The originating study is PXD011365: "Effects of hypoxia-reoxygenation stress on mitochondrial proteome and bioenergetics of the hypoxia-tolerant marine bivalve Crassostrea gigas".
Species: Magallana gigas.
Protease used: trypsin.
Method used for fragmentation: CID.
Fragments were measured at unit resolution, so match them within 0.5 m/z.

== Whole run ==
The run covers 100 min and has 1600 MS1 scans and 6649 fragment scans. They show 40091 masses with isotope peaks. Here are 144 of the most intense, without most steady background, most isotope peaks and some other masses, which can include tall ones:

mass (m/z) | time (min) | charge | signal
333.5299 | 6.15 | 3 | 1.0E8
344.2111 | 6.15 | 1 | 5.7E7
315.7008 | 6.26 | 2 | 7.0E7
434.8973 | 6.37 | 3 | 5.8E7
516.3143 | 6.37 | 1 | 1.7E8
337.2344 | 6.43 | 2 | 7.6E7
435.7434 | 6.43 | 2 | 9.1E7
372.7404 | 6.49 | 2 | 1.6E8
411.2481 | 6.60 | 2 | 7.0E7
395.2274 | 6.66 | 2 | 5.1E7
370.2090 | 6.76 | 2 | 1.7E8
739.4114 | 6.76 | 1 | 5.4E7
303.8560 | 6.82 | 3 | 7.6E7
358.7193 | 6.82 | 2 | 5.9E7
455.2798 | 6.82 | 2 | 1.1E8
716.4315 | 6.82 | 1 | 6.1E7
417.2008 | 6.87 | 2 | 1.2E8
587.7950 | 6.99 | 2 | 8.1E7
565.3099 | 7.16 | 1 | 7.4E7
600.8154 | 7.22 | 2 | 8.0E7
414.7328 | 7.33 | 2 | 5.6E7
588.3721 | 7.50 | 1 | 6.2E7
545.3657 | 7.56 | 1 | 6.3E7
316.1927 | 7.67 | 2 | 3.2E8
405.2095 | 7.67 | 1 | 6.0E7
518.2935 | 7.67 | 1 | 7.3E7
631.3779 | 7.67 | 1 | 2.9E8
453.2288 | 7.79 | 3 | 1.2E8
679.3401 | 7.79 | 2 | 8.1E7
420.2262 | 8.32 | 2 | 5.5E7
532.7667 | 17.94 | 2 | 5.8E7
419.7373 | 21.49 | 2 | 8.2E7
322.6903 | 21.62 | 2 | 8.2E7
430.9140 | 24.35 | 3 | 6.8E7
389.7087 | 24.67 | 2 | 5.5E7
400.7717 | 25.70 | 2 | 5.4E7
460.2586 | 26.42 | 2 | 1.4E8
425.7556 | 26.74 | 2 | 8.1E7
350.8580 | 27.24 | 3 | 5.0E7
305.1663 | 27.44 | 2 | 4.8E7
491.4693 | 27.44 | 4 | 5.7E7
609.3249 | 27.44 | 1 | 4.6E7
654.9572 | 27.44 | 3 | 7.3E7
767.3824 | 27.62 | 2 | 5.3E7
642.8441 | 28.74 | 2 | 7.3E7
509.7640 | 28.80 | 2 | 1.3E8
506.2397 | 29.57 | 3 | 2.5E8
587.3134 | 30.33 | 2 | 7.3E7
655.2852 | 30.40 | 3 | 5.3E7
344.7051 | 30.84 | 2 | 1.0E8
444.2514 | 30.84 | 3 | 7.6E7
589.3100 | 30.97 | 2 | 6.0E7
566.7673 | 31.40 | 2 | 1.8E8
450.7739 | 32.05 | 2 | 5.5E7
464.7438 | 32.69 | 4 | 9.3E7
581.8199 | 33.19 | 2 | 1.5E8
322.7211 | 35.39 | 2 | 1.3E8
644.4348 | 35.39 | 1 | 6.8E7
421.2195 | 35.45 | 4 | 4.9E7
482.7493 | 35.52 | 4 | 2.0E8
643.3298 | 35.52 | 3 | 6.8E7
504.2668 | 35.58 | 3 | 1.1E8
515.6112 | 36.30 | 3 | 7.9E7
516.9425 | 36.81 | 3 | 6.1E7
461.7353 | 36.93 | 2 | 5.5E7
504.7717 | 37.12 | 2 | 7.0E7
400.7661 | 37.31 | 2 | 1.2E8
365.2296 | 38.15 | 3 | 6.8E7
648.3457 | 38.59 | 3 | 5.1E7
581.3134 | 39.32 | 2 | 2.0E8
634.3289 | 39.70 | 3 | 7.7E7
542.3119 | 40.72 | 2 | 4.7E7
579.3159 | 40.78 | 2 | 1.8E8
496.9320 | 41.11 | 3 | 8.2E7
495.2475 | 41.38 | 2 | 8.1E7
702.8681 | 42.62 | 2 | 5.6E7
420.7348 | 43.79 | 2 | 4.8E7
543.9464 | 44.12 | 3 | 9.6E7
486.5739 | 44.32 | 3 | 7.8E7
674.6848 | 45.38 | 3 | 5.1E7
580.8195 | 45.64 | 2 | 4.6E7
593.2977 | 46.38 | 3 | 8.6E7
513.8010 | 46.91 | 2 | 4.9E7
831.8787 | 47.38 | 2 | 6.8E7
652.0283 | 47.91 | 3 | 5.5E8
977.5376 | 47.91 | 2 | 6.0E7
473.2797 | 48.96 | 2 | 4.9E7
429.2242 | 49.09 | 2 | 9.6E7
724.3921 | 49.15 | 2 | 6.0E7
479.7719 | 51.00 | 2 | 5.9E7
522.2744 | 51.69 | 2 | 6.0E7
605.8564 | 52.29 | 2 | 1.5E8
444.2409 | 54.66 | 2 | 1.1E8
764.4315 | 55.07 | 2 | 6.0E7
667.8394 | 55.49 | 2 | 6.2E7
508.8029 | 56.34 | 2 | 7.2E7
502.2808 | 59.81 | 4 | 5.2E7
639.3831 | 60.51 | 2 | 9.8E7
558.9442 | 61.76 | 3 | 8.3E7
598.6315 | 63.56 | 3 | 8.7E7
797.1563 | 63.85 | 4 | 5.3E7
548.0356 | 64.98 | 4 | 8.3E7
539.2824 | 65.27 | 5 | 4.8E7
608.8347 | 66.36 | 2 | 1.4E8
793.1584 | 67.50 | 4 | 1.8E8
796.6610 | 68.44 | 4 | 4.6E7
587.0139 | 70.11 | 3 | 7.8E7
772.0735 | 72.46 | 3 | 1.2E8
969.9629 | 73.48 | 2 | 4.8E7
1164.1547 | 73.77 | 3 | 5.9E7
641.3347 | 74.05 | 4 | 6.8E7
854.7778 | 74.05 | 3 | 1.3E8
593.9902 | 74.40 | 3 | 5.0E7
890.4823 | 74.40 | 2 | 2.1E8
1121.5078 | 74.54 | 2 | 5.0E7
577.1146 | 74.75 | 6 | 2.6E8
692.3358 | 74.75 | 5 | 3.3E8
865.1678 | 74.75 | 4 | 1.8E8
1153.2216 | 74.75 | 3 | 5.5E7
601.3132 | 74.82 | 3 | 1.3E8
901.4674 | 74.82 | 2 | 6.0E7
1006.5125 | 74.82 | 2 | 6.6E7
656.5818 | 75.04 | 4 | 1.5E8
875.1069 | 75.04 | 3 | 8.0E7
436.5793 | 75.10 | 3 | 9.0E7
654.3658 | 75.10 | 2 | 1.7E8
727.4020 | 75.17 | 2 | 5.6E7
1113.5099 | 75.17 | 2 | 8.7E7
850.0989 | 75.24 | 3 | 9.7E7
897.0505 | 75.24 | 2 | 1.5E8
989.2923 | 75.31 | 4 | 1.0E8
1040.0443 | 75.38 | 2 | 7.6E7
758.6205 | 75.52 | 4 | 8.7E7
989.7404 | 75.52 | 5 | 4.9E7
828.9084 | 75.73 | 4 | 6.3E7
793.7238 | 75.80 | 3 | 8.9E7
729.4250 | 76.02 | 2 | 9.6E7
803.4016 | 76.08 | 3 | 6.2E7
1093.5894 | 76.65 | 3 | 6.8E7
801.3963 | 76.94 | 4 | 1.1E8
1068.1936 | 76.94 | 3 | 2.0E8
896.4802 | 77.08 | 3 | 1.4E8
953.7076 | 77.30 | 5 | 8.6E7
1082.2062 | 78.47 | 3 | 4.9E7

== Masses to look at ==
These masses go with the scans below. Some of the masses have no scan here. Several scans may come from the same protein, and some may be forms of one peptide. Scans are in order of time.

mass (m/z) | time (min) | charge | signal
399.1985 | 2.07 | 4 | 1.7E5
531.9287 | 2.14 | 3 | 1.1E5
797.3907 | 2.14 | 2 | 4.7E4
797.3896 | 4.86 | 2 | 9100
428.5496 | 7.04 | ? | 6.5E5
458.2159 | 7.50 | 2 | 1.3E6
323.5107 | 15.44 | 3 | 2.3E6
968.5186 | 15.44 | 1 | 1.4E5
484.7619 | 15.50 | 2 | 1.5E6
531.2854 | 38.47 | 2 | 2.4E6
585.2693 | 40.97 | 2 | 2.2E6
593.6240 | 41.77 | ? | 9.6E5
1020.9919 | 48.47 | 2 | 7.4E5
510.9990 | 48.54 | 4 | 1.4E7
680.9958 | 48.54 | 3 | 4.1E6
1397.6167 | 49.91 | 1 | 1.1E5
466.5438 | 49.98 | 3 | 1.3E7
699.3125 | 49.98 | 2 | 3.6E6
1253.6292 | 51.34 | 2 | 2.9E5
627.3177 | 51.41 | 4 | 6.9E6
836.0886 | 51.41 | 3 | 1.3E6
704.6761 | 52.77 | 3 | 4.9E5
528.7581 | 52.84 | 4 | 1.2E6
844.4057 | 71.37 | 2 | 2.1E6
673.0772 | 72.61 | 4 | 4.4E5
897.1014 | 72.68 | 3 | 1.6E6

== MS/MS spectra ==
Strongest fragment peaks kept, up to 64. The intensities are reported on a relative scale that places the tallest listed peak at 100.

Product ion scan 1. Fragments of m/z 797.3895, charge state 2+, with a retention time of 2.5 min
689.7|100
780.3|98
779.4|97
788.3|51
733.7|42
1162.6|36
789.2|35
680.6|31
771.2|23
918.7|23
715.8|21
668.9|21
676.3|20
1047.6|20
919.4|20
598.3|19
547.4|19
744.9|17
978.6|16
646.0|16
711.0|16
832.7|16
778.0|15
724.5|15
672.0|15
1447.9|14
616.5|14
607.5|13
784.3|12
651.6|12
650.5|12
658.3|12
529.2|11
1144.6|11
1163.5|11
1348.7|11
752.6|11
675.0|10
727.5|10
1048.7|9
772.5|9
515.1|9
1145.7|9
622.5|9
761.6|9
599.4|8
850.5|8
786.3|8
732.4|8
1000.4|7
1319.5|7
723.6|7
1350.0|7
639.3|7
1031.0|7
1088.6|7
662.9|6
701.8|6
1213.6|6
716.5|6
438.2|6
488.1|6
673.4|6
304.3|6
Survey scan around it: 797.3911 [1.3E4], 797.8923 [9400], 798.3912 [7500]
First choice: SESKDESSKQNQVK
Est. probability: 99%
Source protein: 14-3-3 protein epsilon (CGI_10024268, K1R5F2, Magallana gigas)
Fragment annotation:
  689.7 y12(2+)
  788.3 prec-H2O(2+)
  1162.6 y10
  680.6 y12-H2O(2+)
  918.7 y8
  676.3 b6
  1047.6 y9
  598.3 y5-H2O
  547.4 b5
  978.6 b9
  646.0 y11(2+)
  724.5 b13(2+)
  1447.9 b13
  616.5 y5
  658.3 b6-H2O
  529.2 b5-H2O
  1163.5 y10 isotope
  1348.7 b12
  675.0 b12(2+)
  727.5 y6-NH3
  1048.7 y9 isotope
  599.4 y5-H2O isotope
  850.5 b8
  1088.6 b10-H2O
  304.3 b3

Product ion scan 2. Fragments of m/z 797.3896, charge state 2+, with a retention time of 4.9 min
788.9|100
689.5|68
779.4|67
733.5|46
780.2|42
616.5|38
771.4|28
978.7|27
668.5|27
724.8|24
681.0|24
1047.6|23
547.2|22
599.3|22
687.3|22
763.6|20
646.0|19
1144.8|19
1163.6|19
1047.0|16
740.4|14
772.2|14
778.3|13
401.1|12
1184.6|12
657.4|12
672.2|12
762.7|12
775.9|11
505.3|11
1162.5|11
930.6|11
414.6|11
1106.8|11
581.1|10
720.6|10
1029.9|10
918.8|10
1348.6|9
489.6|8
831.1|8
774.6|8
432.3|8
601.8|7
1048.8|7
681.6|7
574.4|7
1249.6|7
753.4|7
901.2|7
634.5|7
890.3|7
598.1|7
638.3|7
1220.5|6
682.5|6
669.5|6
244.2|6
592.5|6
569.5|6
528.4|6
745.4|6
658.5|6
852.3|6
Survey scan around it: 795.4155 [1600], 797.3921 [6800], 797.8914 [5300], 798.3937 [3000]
Same precursor as scan 1, but 2 min later. The peaks in common include that scan's b12, b13(2+), y5, y8, y9, y10, y11(2+) and y12(2+).
First choice: SESKDESSKQNQVK
Est. probability: 99%
Source protein: 14-3-3 protein epsilon (CGI_10024268, K1R5F2, Magallana gigas)
Fragment annotation:
  689.5 y12(2+)
  616.5 y5
  978.7 b9
  724.8 b13(2+)
  1047.6 y9
  547.2 b5
  763.6 b7
  646.0 y11(2+)
  1144.8 y10-H2O
  1162.5 y10
  1106.8 b10
  918.8 y8
  1348.6 b12
  432.3 b4
  1048.8 y9 isotope
  1220.5 b11
  745.4 b7-H2O

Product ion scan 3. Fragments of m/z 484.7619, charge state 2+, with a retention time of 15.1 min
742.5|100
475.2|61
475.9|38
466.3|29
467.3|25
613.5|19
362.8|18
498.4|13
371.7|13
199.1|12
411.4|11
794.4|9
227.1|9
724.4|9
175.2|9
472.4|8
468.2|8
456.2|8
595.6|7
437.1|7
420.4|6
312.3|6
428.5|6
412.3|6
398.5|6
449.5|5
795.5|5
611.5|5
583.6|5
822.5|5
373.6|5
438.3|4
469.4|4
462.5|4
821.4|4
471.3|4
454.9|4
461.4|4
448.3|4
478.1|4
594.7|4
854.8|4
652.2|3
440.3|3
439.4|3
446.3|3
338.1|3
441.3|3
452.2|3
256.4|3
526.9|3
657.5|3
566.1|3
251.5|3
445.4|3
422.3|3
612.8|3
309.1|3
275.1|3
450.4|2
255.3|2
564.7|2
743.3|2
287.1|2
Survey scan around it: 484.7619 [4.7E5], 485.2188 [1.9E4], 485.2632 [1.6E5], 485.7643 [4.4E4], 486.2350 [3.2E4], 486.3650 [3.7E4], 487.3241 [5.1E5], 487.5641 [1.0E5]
First choice: LIEDSVHR
Est. probability: 99%
Source protein: Isocitrate dehydrogenase [NAD] subunit, mitochondrial (CGI_10026892, K1QVI0, Magallana gigas)
Fragment annotation:
  742.5 y6
  475.9 prec-H2O(2+)
  613.5 y5
  362.8 y6-H2O(2+)
  498.4 y4
  371.7 y6(2+)
  411.4 y3
  794.4 b7
  227.1 b2
  724.4 y6-H2O
  175.2 y1
  312.3 y2
  795.5 b7 isotope
  471.3 b4
  657.5 b6

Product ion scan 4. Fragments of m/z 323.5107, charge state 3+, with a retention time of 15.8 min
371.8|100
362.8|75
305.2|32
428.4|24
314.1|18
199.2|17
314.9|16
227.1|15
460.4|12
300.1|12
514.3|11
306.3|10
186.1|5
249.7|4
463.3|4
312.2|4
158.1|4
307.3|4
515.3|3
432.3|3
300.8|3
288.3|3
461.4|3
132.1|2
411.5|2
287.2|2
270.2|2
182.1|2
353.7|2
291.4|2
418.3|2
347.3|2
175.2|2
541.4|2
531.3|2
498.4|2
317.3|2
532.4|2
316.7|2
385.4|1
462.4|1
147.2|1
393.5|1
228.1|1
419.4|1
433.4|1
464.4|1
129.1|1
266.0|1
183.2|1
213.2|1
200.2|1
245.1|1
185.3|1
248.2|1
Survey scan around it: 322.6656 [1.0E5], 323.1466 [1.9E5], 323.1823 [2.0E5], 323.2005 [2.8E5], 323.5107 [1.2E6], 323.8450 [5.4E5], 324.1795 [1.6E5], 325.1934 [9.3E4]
Same neutral mass as scan 3, at another charge. Recurring here: that scan's b2, y2, y3 and y6(2+).
First choice: LIEDSVHR
Est. probability: 99%
Source protein: Isocitrate dehydrogenase [NAD] subunit, mitochondrial (CGI_10026892, K1QVI0, Magallana gigas)
Fragment annotation:
  371.8 y6(2+)
  362.8 y6-H2O(2+)
  428.4 y7(2+)
  199.2 a2
  227.1 b2
  249.7 y4(2+)
  312.2 y2
  158.1 y1-NH3
  411.5 y3

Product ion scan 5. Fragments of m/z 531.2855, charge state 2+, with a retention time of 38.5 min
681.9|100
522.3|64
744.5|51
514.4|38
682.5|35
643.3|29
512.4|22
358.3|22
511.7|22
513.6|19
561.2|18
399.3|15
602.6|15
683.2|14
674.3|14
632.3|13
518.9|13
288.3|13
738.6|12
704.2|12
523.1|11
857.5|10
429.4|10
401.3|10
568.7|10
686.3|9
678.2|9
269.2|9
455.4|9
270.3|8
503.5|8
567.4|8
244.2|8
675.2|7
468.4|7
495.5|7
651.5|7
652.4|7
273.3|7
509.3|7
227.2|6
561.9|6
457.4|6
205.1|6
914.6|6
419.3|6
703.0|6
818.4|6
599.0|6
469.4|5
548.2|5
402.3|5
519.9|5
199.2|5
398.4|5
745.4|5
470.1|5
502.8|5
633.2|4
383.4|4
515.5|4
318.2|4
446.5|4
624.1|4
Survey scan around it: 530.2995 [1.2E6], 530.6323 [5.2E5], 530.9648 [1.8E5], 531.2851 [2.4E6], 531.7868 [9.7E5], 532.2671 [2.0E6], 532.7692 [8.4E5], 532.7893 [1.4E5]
First choice: FGLTEGVNPK
Est. probability: 99%
Source protein: S-(hydroxymethyl)glutathione dehydrogenase (A0A8W8MRK6, Magallana gigas)
Fragment annotation:
  522.3 prec-H2O(2+)
  744.5 y7
  514.4 y5
  643.3 y6
  358.3 y3
  857.5 y8
  429.4 y8(2+)
  401.3 b4-H2O
  686.3 b7-H2O
  244.2 y2
  227.2 y2-NH3
  457.4 y4
  205.1 b2
  914.6 y9
  419.3 b4
  818.4 b8
  548.2 b5
  745.4 y7 isotope
  515.5 y5 isotope
  318.2 b3

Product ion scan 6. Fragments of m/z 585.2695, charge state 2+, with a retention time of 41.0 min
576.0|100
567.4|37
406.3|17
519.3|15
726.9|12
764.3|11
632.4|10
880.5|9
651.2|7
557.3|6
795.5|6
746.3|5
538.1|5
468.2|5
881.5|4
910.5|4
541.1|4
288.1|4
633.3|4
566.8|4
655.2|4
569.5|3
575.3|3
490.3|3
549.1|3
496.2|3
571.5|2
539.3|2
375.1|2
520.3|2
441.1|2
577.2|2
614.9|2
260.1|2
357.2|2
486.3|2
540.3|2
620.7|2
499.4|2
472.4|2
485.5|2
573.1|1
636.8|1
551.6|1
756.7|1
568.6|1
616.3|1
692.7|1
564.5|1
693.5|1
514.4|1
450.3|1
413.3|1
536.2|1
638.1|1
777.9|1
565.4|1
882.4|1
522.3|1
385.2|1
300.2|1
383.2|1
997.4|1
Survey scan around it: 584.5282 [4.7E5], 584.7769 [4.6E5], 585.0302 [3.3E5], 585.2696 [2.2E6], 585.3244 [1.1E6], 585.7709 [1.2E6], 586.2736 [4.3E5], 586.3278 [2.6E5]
First choice: DGSDYILN[Deamidated]GSK
Est. probability: 90%
Source protein: Long-chain specific acyl-CoA dehydrogenase, mitochondrial (CGI_10028471, K1RDF6, Magallana gigas)
Fragment annotation:
  576.0 prec-H2O(2+)
  406.3 y4
  519.3 y5
  764.3 b7
  632.4 y6
  651.2 b6
  795.5 y7
  746.3 b7-H2O
  538.1 b5
  910.5 y8
  375.1 b4
  260.1 b3
  357.2 b4-H2O

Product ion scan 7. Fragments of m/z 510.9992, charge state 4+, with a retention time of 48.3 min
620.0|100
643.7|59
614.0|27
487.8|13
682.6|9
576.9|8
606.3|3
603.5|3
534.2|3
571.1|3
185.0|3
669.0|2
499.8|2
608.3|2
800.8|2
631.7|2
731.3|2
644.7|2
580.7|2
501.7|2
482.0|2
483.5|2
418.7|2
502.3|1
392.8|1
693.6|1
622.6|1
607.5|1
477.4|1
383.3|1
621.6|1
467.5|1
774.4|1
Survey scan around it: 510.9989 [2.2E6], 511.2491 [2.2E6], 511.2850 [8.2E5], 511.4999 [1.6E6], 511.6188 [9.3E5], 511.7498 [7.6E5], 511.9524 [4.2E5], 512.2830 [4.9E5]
First choice: LAEQAERYDEMVEAMKK
Est. probability: 99%
Source protein: 14-3-3 protein epsilon (CGI_10024268, K1R5F2, Magallana gigas)
Fragment annotation:
  620.0 y15(3+)
  643.7 y16(3+)
  576.9 y14(3+)
  606.3 y5
  603.5 b10(2+)
  534.2 y13(3+)
  185.0 b2
  669.0 b11(2+)
  800.8 y13(2+)
  607.5 y5 isotope

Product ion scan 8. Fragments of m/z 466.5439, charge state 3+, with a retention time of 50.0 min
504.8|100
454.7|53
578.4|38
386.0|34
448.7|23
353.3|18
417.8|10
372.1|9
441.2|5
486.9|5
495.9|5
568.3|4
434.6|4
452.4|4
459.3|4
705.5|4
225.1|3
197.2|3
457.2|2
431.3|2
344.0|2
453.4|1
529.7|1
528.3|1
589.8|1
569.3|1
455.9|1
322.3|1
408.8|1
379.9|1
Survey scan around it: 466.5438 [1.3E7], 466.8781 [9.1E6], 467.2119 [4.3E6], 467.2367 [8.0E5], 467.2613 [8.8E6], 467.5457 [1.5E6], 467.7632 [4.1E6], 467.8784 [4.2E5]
First choice: EIFSSEHDMFR
Est. probability: 99%
Source protein: Long-chain specific acyl-CoA dehydrogenase, mitochondrial (CGI_10028471, K1RDF6, Magallana gigas)
Fragment annotation:
  504.8 y8(2+)
  578.4 y9(2+)
  386.0 y9(3+)
  353.3 y5(2+)
  417.8 y6(2+)
  372.1 b3-H2O
  495.9 y8-H2O(2+)
  568.3 y4
  452.4 y7-H2O(2+)
  459.3 b4-H2O
  705.5 y5
  569.3 y4 isotope

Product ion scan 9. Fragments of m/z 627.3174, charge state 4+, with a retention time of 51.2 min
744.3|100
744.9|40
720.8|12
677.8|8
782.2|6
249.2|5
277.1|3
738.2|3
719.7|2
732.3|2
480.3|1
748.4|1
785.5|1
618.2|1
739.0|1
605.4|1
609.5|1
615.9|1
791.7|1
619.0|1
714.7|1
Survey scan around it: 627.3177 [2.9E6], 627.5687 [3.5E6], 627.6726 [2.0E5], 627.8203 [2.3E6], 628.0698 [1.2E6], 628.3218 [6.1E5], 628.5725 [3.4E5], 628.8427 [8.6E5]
First choice: YLAEFATGTDRKDAAESSLVAYK
Est. probability: 90%
Source protein: 14-3-3 protein epsilon (CGI_10024268, K1R5F2, Magallana gigas)
Fragment annotation:
  744.3 y21(3+)
  720.8 y20(3+)
  677.8 b12(2+) or y19(3+)
  249.2 a2
  277.1 b2
  738.2 y21-H2O(3+)

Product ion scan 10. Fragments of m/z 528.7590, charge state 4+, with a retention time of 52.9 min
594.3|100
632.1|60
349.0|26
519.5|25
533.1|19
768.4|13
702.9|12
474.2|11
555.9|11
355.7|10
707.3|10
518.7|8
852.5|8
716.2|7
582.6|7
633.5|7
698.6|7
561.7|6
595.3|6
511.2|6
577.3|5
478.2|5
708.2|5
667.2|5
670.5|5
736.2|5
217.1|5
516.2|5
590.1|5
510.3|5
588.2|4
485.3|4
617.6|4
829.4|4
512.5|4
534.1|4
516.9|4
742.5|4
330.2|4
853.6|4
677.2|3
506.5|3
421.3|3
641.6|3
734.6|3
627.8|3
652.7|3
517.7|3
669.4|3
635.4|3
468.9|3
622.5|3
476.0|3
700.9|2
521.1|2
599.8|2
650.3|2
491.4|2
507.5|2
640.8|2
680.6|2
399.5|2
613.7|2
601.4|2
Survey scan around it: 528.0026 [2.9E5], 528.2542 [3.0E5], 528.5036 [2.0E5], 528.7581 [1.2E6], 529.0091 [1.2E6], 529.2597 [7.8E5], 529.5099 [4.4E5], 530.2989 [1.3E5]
First choice: AKLAEQAERYDEMVEAMK
Est. probability: 99%
Source protein: 14-3-3 protein epsilon (CGI_10024268, K1R5F2, Magallana gigas)
Fragment annotation:
  349.0 y3
  768.4 b13(2+)
  702.9 b12(2+)
  577.3 y5
  478.2 y4

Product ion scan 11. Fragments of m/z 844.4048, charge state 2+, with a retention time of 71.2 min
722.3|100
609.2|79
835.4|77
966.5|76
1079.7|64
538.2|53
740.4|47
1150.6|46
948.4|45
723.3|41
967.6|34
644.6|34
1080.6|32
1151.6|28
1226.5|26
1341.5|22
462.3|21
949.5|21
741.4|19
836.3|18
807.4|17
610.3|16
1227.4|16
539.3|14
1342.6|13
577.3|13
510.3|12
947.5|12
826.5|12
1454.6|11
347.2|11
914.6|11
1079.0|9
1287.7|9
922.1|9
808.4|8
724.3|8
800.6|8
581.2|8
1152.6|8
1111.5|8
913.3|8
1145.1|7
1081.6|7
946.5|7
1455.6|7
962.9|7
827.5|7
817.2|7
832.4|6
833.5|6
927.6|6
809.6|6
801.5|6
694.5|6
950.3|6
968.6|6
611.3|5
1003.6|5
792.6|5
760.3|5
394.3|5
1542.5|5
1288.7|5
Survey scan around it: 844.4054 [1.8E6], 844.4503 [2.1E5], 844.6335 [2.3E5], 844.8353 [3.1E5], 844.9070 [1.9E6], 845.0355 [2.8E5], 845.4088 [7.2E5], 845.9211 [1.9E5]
First choice: no reliable match

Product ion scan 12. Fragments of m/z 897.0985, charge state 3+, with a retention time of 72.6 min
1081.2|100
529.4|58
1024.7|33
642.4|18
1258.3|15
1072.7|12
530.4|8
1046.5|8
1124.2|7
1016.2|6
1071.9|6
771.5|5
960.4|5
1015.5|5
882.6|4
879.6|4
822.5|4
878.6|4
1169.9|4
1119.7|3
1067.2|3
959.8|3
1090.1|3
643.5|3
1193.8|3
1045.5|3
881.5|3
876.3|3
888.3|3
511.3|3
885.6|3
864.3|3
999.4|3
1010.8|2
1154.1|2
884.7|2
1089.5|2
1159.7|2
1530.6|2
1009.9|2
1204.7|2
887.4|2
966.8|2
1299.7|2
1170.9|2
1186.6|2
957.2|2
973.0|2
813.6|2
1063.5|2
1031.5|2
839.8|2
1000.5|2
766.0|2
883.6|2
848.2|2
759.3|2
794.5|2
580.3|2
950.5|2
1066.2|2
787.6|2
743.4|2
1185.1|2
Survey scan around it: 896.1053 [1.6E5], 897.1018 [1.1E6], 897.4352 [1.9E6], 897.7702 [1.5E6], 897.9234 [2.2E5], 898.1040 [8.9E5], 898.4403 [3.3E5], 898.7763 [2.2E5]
First choice: ESLLGEENKGFYYLM[Oxidation]QELPQER
Est. probability: 99%
Source protein: Long-chain specific acyl-CoA dehydrogenase, mitochondrial (CGI_10028471, K1RDF6, Magallana gigas)
Fragment annotation:
  1081.2 b18(2+)
  529.4 y4
  1024.7 b17(2+)
  642.4 y5
  1258.3 b21(2+)
  530.4 y4 isotope
  1046.5 y8
  1124.2 y18(2+)
  771.5 y6
  822.5 b14(2+)
  643.5 y5 isotope
  1193.8 b20(2+)
  881.5 y7-H2O
  511.3 y4-H2O
  1159.7 y9
  1204.7 b11
  966.8 y15(2+)

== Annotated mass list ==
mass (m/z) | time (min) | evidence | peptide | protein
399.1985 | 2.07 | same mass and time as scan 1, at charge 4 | SESKDESSKQNQVK | 14-3-3 protein epsilon (K1R5F2)
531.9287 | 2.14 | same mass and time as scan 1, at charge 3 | SESKDESSKQNQVK | 14-3-3 protein epsilon (K1R5F2)
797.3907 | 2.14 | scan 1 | SESKDESSKQNQVK | 14-3-3 protein epsilon (K1R5F2)
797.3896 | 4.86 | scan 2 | SESKDESSKQNQVK | 14-3-3 protein epsilon (K1R5F2)
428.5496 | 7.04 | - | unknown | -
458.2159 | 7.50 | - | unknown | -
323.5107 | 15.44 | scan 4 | LIEDSVHR | Isocitrate dehydrogenase [NAD] subunit, mitochondrial (K1QVI0)
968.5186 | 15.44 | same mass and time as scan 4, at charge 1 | LIEDSVHR | Isocitrate dehydrogenase [NAD] subunit, mitochondrial (K1QVI0)
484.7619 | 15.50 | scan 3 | LIEDSVHR | Isocitrate dehydrogenase [NAD] subunit, mitochondrial (K1QVI0)
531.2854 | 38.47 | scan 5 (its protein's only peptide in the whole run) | FGLTEGVNPK | S-(hydroxymethyl)glutathione dehydrogenase (A0A8W8MRK6) (rests on one peptide)
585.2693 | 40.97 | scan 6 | DGSDYILN[Deamidated]GSK | Long-chain specific acyl-CoA dehydrogenase, mitochondrial (K1RDF6)
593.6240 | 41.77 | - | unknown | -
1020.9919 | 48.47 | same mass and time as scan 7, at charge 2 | LAEQAERYDEMVEAMKK | 14-3-3 protein epsilon (K1R5F2)
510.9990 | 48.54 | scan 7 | LAEQAERYDEMVEAMKK | 14-3-3 protein epsilon (K1R5F2)
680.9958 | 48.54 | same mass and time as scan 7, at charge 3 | LAEQAERYDEMVEAMKK | 14-3-3 protein epsilon (K1R5F2)
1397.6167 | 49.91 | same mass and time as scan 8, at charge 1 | EIFSSEHDMFR | Long-chain specific acyl-CoA dehydrogenase, mitochondrial (K1RDF6)
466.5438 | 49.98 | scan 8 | EIFSSEHDMFR | Long-chain specific acyl-CoA dehydrogenase, mitochondrial (K1RDF6)
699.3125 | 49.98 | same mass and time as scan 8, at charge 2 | EIFSSEHDMFR | Long-chain specific acyl-CoA dehydrogenase, mitochondrial (K1RDF6)
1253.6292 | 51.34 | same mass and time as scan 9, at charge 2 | YLAEFATGTDRKDAAESSLVAYK | 14-3-3 protein epsilon (K1R5F2)
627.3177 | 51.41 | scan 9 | YLAEFATGTDRKDAAESSLVAYK | 14-3-3 protein epsilon (K1R5F2)
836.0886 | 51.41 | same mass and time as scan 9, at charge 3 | YLAEFATGTDRKDAAESSLVAYK | 14-3-3 protein epsilon (K1R5F2)
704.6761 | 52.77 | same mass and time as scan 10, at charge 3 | AKLAEQAERYDEMVEAMK | 14-3-3 protein epsilon (K1R5F2)
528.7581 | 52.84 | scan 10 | AKLAEQAERYDEMVEAMK | 14-3-3 protein epsilon (K1R5F2)
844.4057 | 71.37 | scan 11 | unknown | -
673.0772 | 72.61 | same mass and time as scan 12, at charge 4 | ESLLGEENKGFYYLM[Oxidation]QELPQER | Long-chain specific acyl-CoA dehydrogenase, mitochondrial (K1RDF6)
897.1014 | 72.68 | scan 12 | ESLLGEENKGFYYLM[Oxidation]QELPQER | Long-chain specific acyl-CoA dehydrogenase, mitochondrial (K1RDF6)

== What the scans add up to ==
- Scans 1, 2, 7, 9 and 10: 4 peptides of 14-3-3 protein epsilon (CGI_10024268, K1R5F2, Magallana gigas). These scans cover residues 11-29, 70-83 and 131-153 of its 256 residues.
- Scans 6, 8 and 12: 3 peptides of Long-chain specific acyl-CoA dehydrogenase, mitochondrial (CGI_10028471, K1RDF6, Magallana gigas). These scans cover residues 85-95, 225-235 and 305-326 of its 464 residues.